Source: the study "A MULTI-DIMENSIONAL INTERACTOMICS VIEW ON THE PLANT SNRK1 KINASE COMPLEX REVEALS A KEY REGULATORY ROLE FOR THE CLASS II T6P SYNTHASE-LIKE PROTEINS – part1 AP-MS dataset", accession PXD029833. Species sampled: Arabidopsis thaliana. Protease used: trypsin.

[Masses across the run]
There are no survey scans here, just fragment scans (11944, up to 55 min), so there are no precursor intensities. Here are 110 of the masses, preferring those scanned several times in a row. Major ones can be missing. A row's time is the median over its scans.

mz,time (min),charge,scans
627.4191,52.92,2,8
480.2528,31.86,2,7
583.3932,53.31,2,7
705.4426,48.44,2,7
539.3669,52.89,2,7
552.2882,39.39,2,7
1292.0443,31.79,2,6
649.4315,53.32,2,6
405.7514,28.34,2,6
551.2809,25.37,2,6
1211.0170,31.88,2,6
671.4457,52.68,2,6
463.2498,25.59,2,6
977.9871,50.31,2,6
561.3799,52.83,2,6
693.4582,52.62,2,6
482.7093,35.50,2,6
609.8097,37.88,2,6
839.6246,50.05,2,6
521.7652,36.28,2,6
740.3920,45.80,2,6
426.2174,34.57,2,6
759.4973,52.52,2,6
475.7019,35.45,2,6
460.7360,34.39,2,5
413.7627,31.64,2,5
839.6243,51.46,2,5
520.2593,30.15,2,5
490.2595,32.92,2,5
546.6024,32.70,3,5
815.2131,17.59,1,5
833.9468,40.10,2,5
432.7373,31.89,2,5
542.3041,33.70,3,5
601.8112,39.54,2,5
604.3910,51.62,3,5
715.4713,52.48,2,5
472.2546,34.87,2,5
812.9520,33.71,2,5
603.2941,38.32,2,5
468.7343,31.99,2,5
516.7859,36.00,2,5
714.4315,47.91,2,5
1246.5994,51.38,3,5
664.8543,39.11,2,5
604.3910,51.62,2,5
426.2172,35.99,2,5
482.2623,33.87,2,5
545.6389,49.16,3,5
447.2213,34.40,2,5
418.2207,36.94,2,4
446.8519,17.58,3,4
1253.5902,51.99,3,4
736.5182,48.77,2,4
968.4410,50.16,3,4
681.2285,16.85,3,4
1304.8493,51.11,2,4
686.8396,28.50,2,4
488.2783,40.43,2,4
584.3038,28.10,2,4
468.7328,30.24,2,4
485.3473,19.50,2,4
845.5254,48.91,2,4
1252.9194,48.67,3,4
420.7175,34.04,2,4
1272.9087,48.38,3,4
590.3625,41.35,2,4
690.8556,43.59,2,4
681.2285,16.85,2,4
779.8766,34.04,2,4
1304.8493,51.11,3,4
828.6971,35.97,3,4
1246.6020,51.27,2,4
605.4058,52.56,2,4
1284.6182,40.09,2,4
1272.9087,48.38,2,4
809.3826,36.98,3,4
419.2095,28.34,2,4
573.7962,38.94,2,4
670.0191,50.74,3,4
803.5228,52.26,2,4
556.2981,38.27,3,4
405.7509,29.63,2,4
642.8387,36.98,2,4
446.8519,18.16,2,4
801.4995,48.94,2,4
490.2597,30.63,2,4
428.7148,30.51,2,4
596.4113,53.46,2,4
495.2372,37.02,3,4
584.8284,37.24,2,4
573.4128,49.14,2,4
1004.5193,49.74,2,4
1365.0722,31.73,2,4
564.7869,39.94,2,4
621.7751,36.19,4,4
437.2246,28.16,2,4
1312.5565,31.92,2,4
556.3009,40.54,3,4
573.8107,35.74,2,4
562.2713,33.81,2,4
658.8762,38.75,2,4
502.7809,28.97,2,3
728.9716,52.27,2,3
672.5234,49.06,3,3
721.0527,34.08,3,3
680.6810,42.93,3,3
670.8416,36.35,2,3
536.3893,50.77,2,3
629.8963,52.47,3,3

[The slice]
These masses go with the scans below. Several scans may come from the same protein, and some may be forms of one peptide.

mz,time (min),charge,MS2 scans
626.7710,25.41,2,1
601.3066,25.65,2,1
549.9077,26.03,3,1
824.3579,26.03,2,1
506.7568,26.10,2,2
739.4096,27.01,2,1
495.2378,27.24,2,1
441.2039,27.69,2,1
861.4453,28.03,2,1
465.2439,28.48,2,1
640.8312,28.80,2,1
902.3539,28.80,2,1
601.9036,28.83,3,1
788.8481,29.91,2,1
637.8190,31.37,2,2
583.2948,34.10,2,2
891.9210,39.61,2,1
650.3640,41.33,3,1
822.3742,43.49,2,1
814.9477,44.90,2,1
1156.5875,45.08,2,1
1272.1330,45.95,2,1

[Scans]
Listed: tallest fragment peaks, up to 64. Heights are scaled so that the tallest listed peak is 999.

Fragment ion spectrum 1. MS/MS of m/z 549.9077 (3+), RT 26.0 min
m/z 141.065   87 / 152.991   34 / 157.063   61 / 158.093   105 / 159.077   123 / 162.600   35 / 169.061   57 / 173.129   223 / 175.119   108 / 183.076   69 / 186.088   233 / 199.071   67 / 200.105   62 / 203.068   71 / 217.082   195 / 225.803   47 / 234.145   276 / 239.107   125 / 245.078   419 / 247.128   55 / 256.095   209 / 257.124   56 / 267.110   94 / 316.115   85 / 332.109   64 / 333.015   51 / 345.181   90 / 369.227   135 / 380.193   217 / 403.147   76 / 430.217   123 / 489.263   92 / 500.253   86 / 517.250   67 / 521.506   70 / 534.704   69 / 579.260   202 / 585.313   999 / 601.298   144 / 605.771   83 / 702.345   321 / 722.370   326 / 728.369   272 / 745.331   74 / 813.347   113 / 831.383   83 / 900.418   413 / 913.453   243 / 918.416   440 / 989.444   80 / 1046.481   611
Matches:
#1 ASDEAQGASETTHESK [99%]
Assignments: b2-H2O 141.065, b2 159.077, y2 234.145, b3-H2O 256.095, internal AQG 257.124, internal DEA 316.115, internal SDE 332.109, y3-H2O 345.181, b4 403.147, y4 500.253, y11-NH3^2+ 579.260, y5 601.298, y6 702.345, y14^2+ 745.331, y7 831.383, y8-H2O 900.418, y8 918.416, y9 989.444, y10 1046.481

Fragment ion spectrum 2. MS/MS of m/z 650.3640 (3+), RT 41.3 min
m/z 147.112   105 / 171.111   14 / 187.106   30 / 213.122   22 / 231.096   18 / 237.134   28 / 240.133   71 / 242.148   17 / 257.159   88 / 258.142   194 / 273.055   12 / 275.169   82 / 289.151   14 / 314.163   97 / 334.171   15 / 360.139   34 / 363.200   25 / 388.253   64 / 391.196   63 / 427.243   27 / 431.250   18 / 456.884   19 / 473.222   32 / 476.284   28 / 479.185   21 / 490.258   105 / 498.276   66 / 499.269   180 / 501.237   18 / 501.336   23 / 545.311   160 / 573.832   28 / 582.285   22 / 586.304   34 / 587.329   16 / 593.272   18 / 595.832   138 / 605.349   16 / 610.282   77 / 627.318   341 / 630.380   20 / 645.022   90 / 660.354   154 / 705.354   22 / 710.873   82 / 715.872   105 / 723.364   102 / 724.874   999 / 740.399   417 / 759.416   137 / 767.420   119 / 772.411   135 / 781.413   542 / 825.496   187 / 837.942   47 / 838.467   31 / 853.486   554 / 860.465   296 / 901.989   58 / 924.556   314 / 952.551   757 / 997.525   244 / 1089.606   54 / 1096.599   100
Matches:
#1 RVNQELLVHTEELLQK [99%]
Assignments: y1 147.112, internal TE 231.096, internal VH 237.134, internal LQ 242.148, y2-H2O 257.159, y2-NH3 258.142, y2 275.169, b5^2+ 314.163, internal TEE 360.139, y3 388.253, b7^2+ 427.243, internal TEEL 473.222, y8-H2O^2+ 490.258, b4 498.276, y8^2+ 499.269, y4 501.336, b9^2+ 545.311, b10^2+ 595.832, y10^2+ 605.349, b5-NH3 610.282, b5 627.318, y5 630.380, b11^2+ 660.354, b12-H2O^2+ 715.872, b6-NH3 723.364, b12^2+ 724.874, b6 740.399, y6 759.416, b13-H2O^2+ 772.411, b13^2+ 781.413, a7 825.496, b7 853.486, y7 860.465, b15^2+ 901.989, a8 924.556, b8 952.551, y8 997.525, b9 1089.606, y9 1096.599

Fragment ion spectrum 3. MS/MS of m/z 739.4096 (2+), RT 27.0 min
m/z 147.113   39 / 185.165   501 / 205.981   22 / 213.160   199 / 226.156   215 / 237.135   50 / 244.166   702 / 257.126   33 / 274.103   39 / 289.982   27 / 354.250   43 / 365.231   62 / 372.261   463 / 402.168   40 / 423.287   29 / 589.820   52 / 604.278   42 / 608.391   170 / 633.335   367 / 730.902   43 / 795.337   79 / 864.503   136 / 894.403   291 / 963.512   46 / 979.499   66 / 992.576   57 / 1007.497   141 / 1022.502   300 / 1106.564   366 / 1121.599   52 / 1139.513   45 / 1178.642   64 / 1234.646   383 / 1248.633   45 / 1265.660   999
Matches:
#1 LVSGEQQQHVKPK [99%]
Assignments: y1 147.113, a2 185.165, b2 213.160, y2-H2O 226.156, internal HV 237.135, y2 244.166, internal QQ 257.126, internal SGE 274.103, y3-H2O 354.250, internal HVK 365.231, y3 372.261, y10^2+ 589.820, y5 608.391, y11^2+ 633.335, precursor-NH3^2+ 730.902, y7 864.503, a9 979.499, y8 992.576, b9 1007.497, b10 1106.564, y9 1121.599, y10 1178.642, b11 1234.646, y11-NH3 1248.633, y11 1265.660

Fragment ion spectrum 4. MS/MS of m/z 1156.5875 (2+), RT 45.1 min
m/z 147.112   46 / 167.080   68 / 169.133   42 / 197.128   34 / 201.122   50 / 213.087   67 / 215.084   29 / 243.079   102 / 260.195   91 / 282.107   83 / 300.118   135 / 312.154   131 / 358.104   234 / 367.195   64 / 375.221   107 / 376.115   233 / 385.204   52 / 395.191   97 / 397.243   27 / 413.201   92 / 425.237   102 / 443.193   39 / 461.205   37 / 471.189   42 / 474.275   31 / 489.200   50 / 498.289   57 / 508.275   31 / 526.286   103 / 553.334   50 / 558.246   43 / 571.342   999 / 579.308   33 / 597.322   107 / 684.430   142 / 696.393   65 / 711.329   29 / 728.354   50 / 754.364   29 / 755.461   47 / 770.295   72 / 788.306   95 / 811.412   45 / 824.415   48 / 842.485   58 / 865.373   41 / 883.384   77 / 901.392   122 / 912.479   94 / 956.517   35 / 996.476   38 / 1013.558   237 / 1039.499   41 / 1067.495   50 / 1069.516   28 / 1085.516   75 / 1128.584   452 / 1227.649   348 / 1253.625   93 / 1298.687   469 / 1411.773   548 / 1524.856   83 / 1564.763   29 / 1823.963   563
Matches:
#1 EMDLPDSILAVDGNSALPVDLK [99%]
Assignments: y1 147.112, internal PV-CO 169.133, internal PV 197.128, internal SI 201.122, internal PD 213.087, b2-H2O 243.079, y2 260.195, internal PDS-H2O 282.107, internal PDS 300.118, internal PVD 312.154, b3-H2O 358.104, y3 375.221, b3 376.115, internal LPDS 413.201, internal LPVD 425.237, a4 461.205, b4-H2O 471.189, b4 489.200, internal PDSIL 526.286, y5-H2O 553.334, y5 571.342, internal PDSILA 597.322, y6 684.430, y7 755.461, b7-H2O 770.295, b7 788.306, y8 842.485, b8-H2O 883.384, b8 901.392, y18^2+ 912.479, y10 1013.558, b10-H2O 1067.495, b10 1085.516, y11 1128.584, y12 1227.649, y13 1298.687, y14 1411.773, y15 1524.856, y18 1823.963

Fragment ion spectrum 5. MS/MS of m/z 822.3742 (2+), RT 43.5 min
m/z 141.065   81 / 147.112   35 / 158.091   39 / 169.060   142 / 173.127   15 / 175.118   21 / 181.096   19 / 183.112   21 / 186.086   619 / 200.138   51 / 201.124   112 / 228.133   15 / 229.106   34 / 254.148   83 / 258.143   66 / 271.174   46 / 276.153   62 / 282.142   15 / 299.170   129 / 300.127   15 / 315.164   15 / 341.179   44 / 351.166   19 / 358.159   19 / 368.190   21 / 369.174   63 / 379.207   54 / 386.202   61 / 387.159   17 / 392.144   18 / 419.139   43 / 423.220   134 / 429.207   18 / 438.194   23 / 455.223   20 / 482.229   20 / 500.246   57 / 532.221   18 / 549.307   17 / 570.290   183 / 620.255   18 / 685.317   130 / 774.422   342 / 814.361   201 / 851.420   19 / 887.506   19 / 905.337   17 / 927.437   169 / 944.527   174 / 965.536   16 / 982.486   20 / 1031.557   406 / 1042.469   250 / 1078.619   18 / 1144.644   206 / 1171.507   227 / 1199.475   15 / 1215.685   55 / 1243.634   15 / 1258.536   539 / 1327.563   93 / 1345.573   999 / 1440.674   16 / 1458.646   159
Matches:
#1 ANISSEDIEDFFEK [99%]
Assignments: y1 147.112, a2 158.091, b2-NH3 169.060, internal IS-CO 173.127, internal IS-H2O 183.112, b2 186.086, internal NI-CO 200.138, internal IS 201.124, internal NI 228.133, y2-H2O 258.143, a3 271.174, y2 276.153, b3-NH3 282.142, b3 299.170, internal NIS 315.164, internal EDI 358.159, b4-H2O 368.190, b4-NH3 369.174, b4 386.202, internal EDF 392.144, internal SSED 419.139, y3 423.220, b5-H2O 455.223, y4 570.290, y5 685.317, y6 814.361, y7 927.437, y8 1042.469, y9 1171.507, y10 1258.536, y11-H2O 1327.563, y11 1345.573, y12 1458.646

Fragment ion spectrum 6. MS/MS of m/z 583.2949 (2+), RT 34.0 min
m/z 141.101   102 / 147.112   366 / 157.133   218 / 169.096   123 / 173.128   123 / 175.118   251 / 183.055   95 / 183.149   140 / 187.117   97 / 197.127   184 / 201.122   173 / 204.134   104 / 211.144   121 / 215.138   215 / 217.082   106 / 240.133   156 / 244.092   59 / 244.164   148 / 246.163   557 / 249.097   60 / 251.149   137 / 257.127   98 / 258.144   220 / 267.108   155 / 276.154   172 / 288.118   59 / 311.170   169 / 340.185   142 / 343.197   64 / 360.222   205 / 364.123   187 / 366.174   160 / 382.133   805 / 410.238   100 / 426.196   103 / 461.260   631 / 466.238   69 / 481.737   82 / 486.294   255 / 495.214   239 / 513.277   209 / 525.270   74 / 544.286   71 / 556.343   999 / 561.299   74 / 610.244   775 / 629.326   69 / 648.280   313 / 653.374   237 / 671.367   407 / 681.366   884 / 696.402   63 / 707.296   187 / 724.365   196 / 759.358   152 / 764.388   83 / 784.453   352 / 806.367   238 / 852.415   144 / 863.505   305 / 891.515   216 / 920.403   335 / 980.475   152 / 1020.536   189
Matches:
#1 DEHLDPVNVK [99%]
Assignments: y1 147.112, internal PV 197.127, a2 217.082, internal EH-H2O 249.097, internal HL 251.149, internal EH 267.108, internal PVN 311.170, y3-NH3 343.197, y3 360.222, b3-H2O 364.123, internal HLD 366.174, b3 382.133, internal PVNV 410.238, internal DPVN 426.196, y8^2+ 461.260, b4 495.214, y5 556.343, b5 610.244, y6 671.367, b6 707.296, y7 784.453, b7 806.367, b8 920.403

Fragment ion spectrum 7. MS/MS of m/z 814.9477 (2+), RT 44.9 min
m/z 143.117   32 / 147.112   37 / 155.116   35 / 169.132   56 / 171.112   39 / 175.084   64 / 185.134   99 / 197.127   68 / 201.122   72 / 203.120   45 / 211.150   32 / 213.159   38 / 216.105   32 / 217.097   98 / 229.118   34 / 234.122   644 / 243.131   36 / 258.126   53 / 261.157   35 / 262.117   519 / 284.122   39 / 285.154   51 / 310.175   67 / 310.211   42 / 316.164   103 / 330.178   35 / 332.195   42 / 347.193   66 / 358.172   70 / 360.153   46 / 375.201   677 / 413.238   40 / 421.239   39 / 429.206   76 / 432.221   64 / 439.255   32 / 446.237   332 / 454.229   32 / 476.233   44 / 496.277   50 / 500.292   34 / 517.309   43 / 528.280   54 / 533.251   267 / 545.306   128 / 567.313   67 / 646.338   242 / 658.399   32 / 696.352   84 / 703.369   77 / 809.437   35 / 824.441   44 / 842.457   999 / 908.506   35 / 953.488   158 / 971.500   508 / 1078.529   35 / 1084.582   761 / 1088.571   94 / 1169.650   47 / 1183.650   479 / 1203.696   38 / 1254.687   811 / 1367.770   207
Matches:
#1 NFIAVLEPVIGEAEK [99%]
Assignments: internal AV-CO 143.117, y1 147.112, internal PV-CO 169.132, internal AV 171.112, internal PV 197.127, internal VL 213.159, a2 234.122, internal LE 243.131, internal FI 261.157, b2 262.117, internal PVI 310.211, internal FIA 332.195, y3 347.193, b3-NH3 358.172, b3 375.201, internal AVLE 413.238, b4-NH3 429.206, internal VLEP 439.255, b4 446.237, y4 476.233, internal PVIGE 496.277, a5 517.309, b5-NH3 528.280, y5 533.251, b5 545.306, internal PVIGEA 567.313, y6 646.338, y8-H2O 824.441, y8 842.457, y9-H2O 953.488, y9 971.500, y10 1084.582, y11 1183.650, y12 1254.687, y13 1367.770

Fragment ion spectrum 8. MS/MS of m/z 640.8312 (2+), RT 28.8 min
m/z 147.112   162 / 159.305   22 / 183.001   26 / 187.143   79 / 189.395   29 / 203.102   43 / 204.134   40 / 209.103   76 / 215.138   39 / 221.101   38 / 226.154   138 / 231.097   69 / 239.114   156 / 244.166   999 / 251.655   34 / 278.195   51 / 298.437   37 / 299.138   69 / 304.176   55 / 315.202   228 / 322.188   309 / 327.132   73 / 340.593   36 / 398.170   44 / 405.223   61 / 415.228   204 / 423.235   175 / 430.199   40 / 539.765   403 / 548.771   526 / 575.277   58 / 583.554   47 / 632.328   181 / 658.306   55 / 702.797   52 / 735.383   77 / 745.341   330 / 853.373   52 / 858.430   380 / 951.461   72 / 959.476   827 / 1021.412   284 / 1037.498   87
Matches:
#1 LAHTLSQDGNPK [99%]
Assignments: y1 147.112, internal TL-CO 187.143, internal AH 209.103, internal TL 215.138, internal HT-H2O 221.101, y2-H2O 226.154, internal HT 239.114, y2 244.166, b3-H2O 304.176, b3 322.188, b4-H2O 405.223, y4 415.228, b4 423.235, y10-H2O^2+ 539.765, y10^2+ 548.771, y7 745.341, y8 858.430, y9 959.476, b10 1037.498

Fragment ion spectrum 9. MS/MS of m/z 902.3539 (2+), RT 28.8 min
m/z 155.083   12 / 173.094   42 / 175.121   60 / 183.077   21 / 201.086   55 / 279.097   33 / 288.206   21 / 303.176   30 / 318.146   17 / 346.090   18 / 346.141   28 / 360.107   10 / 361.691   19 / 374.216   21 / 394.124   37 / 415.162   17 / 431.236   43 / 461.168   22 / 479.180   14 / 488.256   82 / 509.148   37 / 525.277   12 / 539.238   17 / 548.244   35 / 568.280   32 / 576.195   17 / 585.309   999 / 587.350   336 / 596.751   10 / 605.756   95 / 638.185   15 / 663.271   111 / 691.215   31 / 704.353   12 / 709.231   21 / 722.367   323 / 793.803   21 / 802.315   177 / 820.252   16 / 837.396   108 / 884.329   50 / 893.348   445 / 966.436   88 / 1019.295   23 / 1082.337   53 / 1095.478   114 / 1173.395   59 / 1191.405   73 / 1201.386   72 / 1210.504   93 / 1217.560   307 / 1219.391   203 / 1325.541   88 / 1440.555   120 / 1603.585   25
Matches:
#1 EAYDDDEEDHPGGAQR [99%]
Assignments: internal PG 155.083, a2 173.094, y1 175.121, b2-H2O 183.077, b2 201.086, internal YD 279.097, y2 303.176, internal DDD 346.090, b3-H2O 346.141, y3 374.216, internal YDD 394.124, y4 431.236, b4-H2O 461.168, b4 479.180, y5 488.256, internal YDDD 509.148, y10-H2O^2+ 539.238, y10^2+ 548.244, y6-NH3 568.280, b5-H2O 576.195, y6 585.309, y11-H2O^2+ 596.751, y11^2+ 605.756, y12^2+ 663.271, b6-H2O 691.215, b6 709.231, y7 722.367, y14-NH3^2+ 793.803, y14^2+ 802.315, b7-H2O 820.252, y8 837.396, precursor-H2O^2+ 893.348, y9 966.436, b9 1082.337, y10 1095.478, a10 1191.405, b10-H2O 1201.386, y11 1210.504, b10 1219.391, y12 1325.541, y13 1440.555

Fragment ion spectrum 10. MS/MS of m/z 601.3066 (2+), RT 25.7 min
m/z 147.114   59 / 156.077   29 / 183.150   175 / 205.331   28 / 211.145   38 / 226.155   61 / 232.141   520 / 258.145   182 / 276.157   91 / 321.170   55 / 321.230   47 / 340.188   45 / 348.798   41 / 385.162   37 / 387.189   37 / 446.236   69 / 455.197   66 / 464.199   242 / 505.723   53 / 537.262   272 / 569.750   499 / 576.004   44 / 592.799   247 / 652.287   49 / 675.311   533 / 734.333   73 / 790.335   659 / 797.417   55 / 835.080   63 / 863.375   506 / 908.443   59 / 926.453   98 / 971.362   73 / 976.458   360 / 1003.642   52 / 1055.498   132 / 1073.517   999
Matches:
#1 KPIENNTEEK [99%]
Assignments: y1 147.114, internal PI-CO 183.150, internal PI 211.145, b2 226.155, y2-H2O 258.145, y2 276.157, b3-H2O 321.230, internal PIE 340.188, y3-H2O 387.189, y9^2+ 537.262, precursor-NH3^2+ 592.799, y6 734.333, b7 797.417, y7 863.375, b8-H2O 908.443, b8 926.453, y8 976.458, b9 1055.498, y9 1073.517

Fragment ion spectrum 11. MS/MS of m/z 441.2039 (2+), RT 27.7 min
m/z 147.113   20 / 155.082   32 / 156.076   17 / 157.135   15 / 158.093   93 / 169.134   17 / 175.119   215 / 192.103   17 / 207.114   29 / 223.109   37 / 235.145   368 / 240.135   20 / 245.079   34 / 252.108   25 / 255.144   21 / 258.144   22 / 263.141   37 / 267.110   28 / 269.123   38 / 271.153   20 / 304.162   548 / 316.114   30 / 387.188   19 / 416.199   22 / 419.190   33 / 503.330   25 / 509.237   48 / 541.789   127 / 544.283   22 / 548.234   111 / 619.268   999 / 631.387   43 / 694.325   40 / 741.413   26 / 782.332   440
Matches:
#1 VYAEDER [99%]
Assignments: y1-NH3 158.093, y1 175.119, a2 235.145, internal ED 245.079, b2 263.141, y2 304.162, internal AED 316.114, y3 419.190, y4 548.234, y5 619.268, y6 782.332

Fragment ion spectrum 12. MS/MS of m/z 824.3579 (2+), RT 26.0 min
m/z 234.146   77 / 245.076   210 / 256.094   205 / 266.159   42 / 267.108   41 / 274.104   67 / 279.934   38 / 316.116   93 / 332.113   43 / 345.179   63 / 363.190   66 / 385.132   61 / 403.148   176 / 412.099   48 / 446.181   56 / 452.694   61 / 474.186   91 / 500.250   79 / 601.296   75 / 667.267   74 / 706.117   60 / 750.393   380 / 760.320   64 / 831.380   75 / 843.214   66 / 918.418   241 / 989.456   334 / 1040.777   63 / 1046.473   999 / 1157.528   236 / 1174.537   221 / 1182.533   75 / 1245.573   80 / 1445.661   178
Same neutral mass as scan 1, in a different charge state and at about the same time. Shared peaks include that scan's b4, y2, y4, y5, y7, y8, y9 and y10.
Matches:
#1 ASDEAQGASETTHESK [99%]
Assignments: y2 234.146, internal DE 245.076, b3-H2O 256.094, internal HE 267.108, b3 274.104, internal DEA 316.116, internal SDE 332.113, y3-H2O 345.179, y3 363.190, b4-H2O 385.132, b4 403.148, b5 474.186, y4 500.250, y5 601.296, y7 831.380, y8 918.418, y9 989.456, y10 1046.473, y11 1174.537, y12 1245.573

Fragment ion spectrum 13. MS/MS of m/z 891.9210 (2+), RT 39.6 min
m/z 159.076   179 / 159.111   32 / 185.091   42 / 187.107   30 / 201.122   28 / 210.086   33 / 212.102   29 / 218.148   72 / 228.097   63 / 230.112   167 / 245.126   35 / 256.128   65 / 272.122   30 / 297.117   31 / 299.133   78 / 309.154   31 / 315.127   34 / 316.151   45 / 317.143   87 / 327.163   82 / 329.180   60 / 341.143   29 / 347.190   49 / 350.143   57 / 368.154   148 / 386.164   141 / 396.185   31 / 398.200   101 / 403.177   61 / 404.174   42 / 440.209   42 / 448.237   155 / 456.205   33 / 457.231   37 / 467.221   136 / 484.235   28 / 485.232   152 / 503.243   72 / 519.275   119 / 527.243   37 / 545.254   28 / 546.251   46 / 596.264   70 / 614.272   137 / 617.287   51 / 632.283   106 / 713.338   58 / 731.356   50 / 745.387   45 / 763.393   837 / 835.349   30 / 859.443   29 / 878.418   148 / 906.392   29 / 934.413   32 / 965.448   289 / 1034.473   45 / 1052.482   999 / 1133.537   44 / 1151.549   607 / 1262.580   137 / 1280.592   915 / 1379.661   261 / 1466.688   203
Matches: unassigned

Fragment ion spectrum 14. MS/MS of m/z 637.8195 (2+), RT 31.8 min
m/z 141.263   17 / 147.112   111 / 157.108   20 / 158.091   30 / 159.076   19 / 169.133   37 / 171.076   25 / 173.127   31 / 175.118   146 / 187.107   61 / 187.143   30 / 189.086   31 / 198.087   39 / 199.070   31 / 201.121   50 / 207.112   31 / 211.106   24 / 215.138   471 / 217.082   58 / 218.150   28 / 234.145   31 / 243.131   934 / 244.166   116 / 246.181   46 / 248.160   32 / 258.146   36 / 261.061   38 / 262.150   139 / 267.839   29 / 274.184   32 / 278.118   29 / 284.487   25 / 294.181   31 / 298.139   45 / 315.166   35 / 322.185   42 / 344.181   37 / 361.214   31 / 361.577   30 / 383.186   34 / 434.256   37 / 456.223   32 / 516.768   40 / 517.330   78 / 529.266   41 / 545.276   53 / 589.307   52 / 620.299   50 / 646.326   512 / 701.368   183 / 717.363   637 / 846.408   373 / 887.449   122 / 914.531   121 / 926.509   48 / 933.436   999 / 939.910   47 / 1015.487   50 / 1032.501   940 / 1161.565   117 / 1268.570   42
Matches:
#1 IEVSEAGNNVSR [99%]
Assignments: y1-H2O 157.108, y1-NH3 158.091, y1 175.118, internal VS 187.107, internal SE-CO 189.086, internal SE-H2O 199.070, a2 215.138, internal SE 217.082, b2 243.131, y2 262.150, y3 361.214, y5 589.307, y6 646.326, y7 717.363, y8 846.408, y9 933.436, y10-NH3 1015.487, y10 1032.501, y11 1161.565

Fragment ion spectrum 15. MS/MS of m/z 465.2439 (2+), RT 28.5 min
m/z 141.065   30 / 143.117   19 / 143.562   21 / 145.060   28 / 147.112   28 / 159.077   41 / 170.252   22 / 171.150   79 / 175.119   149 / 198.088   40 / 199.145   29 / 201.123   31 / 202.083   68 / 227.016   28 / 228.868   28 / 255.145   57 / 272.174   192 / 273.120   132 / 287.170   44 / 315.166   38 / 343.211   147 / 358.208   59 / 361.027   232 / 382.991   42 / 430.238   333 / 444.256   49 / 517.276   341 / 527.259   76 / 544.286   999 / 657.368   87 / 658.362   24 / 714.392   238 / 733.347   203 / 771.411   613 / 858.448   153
Matches:
#1 ASGGINSAPR [99%]
Assignments: b2-H2O 141.065, internal SG 145.060, b2 159.077, y1 175.119, b3-H2O 198.088, internal NS 202.083, y2-NH3 255.145, y2 272.174, b4 273.120, internal INS 315.166, y3 343.211, y4 430.238, y5-NH3 527.259, y5 544.286, y6 657.368, y7 714.392, y8 771.411, y9 858.448

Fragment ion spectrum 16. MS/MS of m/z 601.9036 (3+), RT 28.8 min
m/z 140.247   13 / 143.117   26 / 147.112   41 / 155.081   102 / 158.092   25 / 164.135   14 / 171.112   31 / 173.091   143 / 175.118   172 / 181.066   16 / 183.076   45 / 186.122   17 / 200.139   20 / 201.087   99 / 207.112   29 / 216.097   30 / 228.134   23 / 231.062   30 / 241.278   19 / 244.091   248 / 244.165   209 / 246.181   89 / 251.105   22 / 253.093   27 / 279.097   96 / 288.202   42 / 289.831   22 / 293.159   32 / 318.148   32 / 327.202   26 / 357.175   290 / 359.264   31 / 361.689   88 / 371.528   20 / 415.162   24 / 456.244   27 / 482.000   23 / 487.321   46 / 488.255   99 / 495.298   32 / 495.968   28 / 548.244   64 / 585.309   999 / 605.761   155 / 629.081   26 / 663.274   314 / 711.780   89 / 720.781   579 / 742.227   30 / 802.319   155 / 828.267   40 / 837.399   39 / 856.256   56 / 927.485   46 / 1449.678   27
The same neutral mass as scan 9, in a different charge state and at about the same time. Shared peaks include that scan's y1, y5, y6, y8, y10^2+, y11^2+, y12^2+ and y14^2+.
Matches:
#1 EAYDDDEEDHPGGAQR [99%]
Assignments: internal PG 155.081, y1-NH3 158.092, a2 173.091, y1 175.118, b2-H2O 183.076, b2 201.087, internal DD 231.062, internal YD-CO 251.105, internal DH 253.093, internal YD 279.097, y6^2+ 293.159, y7^2+ 361.689, y5 488.255, y10^2+ 548.244, y6 585.309, y11^2+ 605.761, y12^2+ 663.274, y13-H2O^2+ 711.780, y13^2+ 720.781, y14^2+ 802.319, y8 837.399

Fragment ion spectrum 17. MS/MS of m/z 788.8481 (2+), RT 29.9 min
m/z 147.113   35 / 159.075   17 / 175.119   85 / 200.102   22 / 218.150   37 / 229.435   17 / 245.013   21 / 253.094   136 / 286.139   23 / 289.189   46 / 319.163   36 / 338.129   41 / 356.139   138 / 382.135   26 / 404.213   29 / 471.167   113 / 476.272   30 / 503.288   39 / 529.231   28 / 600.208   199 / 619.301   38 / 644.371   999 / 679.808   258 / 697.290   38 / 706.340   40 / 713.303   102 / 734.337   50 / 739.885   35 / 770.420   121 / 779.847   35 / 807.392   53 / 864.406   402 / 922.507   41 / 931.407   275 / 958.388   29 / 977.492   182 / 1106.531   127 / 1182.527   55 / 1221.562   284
Matches:
#1 SMHDELGTSSQDAAK [99%]
Assignments: y1 147.113, internal GT 159.075, y2 218.150, internal HD 253.094, y3 289.189, b3-H2O 338.129, b3 356.139, internal HDE 382.135, y4 404.213, b4 471.167, b5 600.208, y6 619.301, y13^2+ 679.808, y7 706.340, b6 713.303, precursor-H2O^2+ 779.847, y8 807.392, y9 864.406, b9 958.388, y10 977.492, y11 1106.531, y12 1221.562

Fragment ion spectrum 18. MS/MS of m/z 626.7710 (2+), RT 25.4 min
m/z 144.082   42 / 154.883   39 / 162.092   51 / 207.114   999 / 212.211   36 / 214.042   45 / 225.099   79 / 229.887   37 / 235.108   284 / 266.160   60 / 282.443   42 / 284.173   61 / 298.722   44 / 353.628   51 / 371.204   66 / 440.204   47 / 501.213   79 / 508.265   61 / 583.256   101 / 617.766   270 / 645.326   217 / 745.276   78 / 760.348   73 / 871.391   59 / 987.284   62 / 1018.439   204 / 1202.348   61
Matches:
#1 SFEEDHHSHK [99%]
Assignments: a2 207.114, internal HS 225.099, b2 235.108, y2-H2O 266.160, y2 284.173, y3 371.204, y8-NH3^2+ 501.213, y4 508.265, y9^2+ 583.256, precursor-H2O^2+ 617.766, y5 645.326, b6 745.276, y6 760.348, y7-H2O 871.391, y8 1018.439

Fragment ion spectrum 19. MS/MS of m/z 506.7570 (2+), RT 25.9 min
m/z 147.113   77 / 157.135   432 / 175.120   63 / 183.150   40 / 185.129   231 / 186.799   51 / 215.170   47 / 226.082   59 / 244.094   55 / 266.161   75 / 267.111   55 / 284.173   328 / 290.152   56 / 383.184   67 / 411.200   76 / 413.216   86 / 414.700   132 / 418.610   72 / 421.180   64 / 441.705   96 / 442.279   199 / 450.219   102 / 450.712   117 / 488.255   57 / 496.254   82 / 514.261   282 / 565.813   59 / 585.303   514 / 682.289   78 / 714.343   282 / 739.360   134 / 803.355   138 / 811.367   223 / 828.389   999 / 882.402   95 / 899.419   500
Matches:
#1 LANEATEHK [99%]
Assignments: y1 147.113, a2 157.135, b2 185.129, internal NE-H2O 226.082, internal NE 244.094, y2-H2O 266.161, internal EH 267.111, y2 284.173, y3 413.216, y7^2+ 414.700, y8-NH3^2+ 441.705, y8^2+ 450.219, y4-H2O 496.254, y4 514.261, y5 585.303, y6 714.343, y7-NH3 811.367, y7 828.389, y8-NH3 882.402, y8 899.419

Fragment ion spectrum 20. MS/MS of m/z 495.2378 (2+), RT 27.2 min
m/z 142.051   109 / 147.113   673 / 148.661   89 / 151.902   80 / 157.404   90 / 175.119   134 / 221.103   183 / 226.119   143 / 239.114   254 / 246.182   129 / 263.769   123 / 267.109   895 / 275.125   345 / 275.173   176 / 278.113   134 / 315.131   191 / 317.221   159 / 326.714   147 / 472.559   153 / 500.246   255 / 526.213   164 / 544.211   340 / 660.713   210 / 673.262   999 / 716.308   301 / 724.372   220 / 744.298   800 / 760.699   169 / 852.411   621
Matches:
#1 HEYNEAVK [99%]
Assignments: y1 147.113, a2 239.114, y2 246.182, b2 267.109, internal YN 278.113, internal NEA 315.131, y3 317.221, b4 544.211, b5 673.262, b6 744.298, y7 852.411

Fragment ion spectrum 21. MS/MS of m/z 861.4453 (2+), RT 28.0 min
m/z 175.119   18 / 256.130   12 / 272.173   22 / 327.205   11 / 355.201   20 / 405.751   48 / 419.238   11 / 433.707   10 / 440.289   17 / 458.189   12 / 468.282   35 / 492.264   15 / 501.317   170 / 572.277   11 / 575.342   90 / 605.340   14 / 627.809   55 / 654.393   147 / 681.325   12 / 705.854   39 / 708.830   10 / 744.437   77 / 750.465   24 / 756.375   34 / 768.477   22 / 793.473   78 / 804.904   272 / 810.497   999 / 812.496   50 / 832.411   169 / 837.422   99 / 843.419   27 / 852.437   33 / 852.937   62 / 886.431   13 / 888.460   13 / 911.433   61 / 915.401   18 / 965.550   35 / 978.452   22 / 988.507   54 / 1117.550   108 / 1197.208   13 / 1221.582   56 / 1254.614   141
Matches:
#1 IPTGVHEEDKDTKPR [99%]
Assignments: y1 175.119, internal PTG 256.130, y2 272.173, internal TKP 327.205, internal PTGV 355.201, a5 440.289, b5 468.282, y4 501.317, b6 605.340, y10^2+ 627.809, y12^2+ 705.854, y6 744.437, y13^2+ 756.375, y14^2+ 804.904, precursor-H2O^2+ 852.437, precursor-NH3^2+ 852.937, b9 978.452, y8 988.507, y9 1117.550, b11 1221.582, y10 1254.614

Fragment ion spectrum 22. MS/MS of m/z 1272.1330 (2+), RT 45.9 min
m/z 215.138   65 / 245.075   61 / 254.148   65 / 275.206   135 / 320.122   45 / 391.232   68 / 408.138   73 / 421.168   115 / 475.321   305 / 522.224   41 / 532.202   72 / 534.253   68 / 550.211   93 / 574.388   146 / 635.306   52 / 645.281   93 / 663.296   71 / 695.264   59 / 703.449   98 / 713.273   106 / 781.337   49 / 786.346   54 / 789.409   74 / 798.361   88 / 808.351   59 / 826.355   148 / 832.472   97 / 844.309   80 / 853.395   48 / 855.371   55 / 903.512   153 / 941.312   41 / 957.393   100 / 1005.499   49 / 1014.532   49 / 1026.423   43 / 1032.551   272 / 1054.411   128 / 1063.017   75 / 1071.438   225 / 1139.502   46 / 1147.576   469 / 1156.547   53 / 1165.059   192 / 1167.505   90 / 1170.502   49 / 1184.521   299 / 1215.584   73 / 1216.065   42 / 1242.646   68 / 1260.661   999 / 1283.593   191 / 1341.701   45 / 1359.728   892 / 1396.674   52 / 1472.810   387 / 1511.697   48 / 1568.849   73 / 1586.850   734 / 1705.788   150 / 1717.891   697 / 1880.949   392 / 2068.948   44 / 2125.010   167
Matches:
#1 ITGFDEYMNLVLDEAEEVSIKK [99%]
Assignments: b2 215.138, internal DE 245.075, b3-H2O 254.148, y2 275.206, internal GFD 320.122, internal DEY 408.138, internal TGFD 421.168, y4 475.321, b5 534.253, y5 574.388, b6-H2O 645.281, b6 663.296, a7 798.361, b7-H2O 808.351, b7 826.355, y7 832.472, y8 903.512, b8 957.393, y17^2+ 1005.499, y9-H2O 1014.532, y9 1032.551, b9-NH3 1054.411, y18^2+ 1063.017, b9 1071.438, y10 1147.576, y20-NH3^2+ 1156.547, y20^2+ 1165.059, b10-NH3 1167.505, b10 1184.521, y21^2+ 1215.584, y11-H2O 1242.646, y11 1260.661, b11 1283.593, y12 1359.728, b12 1396.674, y13 1472.810, b13 1511.697, y14-H2O 1568.849, y14 1586.850, y15 1717.891, y16 1880.949, y18 2125.010

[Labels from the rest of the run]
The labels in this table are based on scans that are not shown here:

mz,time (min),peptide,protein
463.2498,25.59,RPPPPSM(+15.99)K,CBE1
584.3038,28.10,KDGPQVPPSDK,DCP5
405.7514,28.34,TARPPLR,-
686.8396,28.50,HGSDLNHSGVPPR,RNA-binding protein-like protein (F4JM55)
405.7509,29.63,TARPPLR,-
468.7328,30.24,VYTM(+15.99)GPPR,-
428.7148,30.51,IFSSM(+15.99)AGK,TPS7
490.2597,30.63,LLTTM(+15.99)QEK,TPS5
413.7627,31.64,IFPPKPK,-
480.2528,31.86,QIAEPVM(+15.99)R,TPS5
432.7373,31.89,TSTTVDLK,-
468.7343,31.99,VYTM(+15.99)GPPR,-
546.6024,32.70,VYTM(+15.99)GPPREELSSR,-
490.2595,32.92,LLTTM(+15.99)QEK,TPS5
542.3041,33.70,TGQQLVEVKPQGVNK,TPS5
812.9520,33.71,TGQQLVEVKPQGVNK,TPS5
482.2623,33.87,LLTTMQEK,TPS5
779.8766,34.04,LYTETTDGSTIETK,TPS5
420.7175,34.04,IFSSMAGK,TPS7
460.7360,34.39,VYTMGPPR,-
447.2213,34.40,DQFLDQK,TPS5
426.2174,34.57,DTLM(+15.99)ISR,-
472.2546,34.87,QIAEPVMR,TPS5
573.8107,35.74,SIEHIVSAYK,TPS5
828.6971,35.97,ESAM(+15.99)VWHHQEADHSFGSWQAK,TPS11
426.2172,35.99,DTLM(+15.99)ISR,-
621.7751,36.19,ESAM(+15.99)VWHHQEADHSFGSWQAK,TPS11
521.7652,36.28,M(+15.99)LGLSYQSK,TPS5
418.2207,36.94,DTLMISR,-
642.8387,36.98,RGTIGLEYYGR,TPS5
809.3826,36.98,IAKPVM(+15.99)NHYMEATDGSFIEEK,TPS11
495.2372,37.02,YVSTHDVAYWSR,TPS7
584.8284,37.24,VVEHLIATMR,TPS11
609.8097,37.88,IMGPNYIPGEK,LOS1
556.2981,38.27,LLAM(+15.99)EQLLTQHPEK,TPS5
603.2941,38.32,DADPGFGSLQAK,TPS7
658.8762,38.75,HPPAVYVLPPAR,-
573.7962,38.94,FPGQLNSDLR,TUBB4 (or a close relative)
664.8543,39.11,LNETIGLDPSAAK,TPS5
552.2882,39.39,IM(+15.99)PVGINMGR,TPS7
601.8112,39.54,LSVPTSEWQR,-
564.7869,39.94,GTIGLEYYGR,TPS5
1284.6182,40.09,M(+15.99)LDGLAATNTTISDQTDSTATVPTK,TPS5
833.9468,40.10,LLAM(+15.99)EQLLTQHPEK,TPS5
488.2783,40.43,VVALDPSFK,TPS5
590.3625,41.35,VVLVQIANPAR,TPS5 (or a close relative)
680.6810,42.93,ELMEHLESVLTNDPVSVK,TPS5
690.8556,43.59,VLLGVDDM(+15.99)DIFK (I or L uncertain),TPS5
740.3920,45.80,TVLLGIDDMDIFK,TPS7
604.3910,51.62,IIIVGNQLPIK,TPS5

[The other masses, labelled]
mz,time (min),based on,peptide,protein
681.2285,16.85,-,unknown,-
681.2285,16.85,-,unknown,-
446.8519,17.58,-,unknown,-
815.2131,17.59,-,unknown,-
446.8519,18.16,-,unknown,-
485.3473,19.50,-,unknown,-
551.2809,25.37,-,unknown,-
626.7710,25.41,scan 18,SFEEDHHSHK,At2g02160
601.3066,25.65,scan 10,KPIENNTEEK,At2g02160
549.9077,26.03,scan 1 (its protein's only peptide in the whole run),ASDEAQGASETTHESK,tRNA pseudouridine(55) synthase (Q9LMV4) (rests on one peptide)
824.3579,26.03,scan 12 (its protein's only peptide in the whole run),ASDEAQGASETTHESK,tRNA pseudouridine(55) synthase (Q9LMV4) (rests on one peptide)
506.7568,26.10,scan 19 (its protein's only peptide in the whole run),LANEATEHK,UGT85A2 (rests on one peptide)
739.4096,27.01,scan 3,LVSGEQQQHVKPK,APUM24
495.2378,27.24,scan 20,HEYNEAVK,DDB1- and CUL4-associated factor 13 (A0A7G2F4C7)
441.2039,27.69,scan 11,VYAEDER,At2g02160
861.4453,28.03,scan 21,IPTGVHEEDKDTKPR,At4g22670
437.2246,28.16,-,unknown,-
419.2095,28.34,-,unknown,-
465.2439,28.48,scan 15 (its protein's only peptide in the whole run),ASGGINSAPR,F7F22.4 (Q9SHN6) (rests on one peptide)
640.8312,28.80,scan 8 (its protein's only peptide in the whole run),LAHTLSQDGNPK,PEX5 (rests on one peptide)
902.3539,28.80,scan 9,EAYDDDEEDHPGGAQR,ATJ2
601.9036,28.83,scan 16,EAYDDDEEDHPGGAQR,ATJ2
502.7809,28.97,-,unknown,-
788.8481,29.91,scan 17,SMHDELGTSSQDAAK,hypothetical protein (A0A7G2F972)
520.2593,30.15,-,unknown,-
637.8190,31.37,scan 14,IEVSEAGNNVSR,At2g40430
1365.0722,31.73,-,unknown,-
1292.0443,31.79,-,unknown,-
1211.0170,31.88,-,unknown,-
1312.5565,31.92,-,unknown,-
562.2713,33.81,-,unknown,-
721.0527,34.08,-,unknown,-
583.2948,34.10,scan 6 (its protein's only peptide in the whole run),DEHLDPVNVK,At3g22845 (rests on one peptide)
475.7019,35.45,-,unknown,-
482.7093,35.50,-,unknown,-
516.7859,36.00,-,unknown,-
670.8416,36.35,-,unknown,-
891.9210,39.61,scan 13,unknown,-
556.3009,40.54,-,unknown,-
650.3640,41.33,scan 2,RVNQELLVHTEELLQK,BRO1
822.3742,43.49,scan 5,ANISSEDIEDFFEK,At2g40430
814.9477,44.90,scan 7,NFIAVLEPVIGEAEK,LA1
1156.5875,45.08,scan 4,EMDLPDSILAVDGNSALPVDLK,BRO1
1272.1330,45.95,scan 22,ITGFDEYMNLVLDEAEEVSIKK,PCP
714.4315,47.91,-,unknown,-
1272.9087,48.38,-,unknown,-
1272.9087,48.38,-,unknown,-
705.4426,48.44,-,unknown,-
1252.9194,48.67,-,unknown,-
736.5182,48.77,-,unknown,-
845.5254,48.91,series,"probably an ethoxylated polymer, in a series 44.026 Da apart in neutral mass",-
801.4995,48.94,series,"probably an ethoxylated polymer, in a series 44.026 Da apart in neutral mass",-
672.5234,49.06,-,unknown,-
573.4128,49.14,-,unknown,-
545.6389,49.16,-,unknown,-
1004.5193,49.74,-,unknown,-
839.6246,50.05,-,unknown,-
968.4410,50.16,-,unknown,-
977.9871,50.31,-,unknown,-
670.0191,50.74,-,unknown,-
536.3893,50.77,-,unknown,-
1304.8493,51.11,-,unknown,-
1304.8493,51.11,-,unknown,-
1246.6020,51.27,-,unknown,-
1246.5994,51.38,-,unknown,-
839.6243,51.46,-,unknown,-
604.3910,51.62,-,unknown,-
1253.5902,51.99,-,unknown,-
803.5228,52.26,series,"probably an ethoxylated polymer, in a series 44.026 Da apart in neutral mass",-
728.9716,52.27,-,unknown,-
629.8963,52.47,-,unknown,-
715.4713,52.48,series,"probably an ethoxylated polymer, in a series 44.026 Da apart in neutral mass",-
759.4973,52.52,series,"probably an ethoxylated polymer, in a series 44.026 Da apart in neutral mass",-
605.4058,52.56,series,"probably an ethoxylated polymer, in a series 44.026 Da apart in neutral mass",-
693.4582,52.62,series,"probably an ethoxylated polymer, in a series 44.026 Da apart in neutral mass",-
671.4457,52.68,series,"probably an ethoxylated polymer, in a series 44.026 Da apart in neutral mass",-
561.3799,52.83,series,"probably an ethoxylated polymer, in a series 44.026 Da apart in neutral mass",-
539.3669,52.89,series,"probably an ethoxylated polymer, in a series 44.026 Da apart in neutral mass",-
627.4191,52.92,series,"probably an ethoxylated polymer, in a series 44.026 Da apart in neutral mass",-
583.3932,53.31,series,"probably an ethoxylated polymer, in a series 44.026 Da apart in neutral mass",-
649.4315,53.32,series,"probably an ethoxylated polymer, in a series 44.026 Da apart in neutral mass",-
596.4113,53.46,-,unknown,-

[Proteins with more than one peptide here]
- Scans 2 and 4: 2 peptides of Vacuolar-sorting protein BRO1 (BRO1, F4HXZ1). These scans cover residues 409-430 and 457-472 of its 846 residues.
- Scans 5 and 14: 2 peptides of Ribosome biogenesis protein NOP53 (At2g40430, O22892). These scans cover residues 17-30 and 302-313 of its 442 residues.
- Scans 10, 11 and 18: 3 peptides of Zinc finger CCCH domain-containing protein 17 (At2g02160, Q9ZUM0). These scans cover residues 164-173, 349-355 and 508-517 of its 669 residues.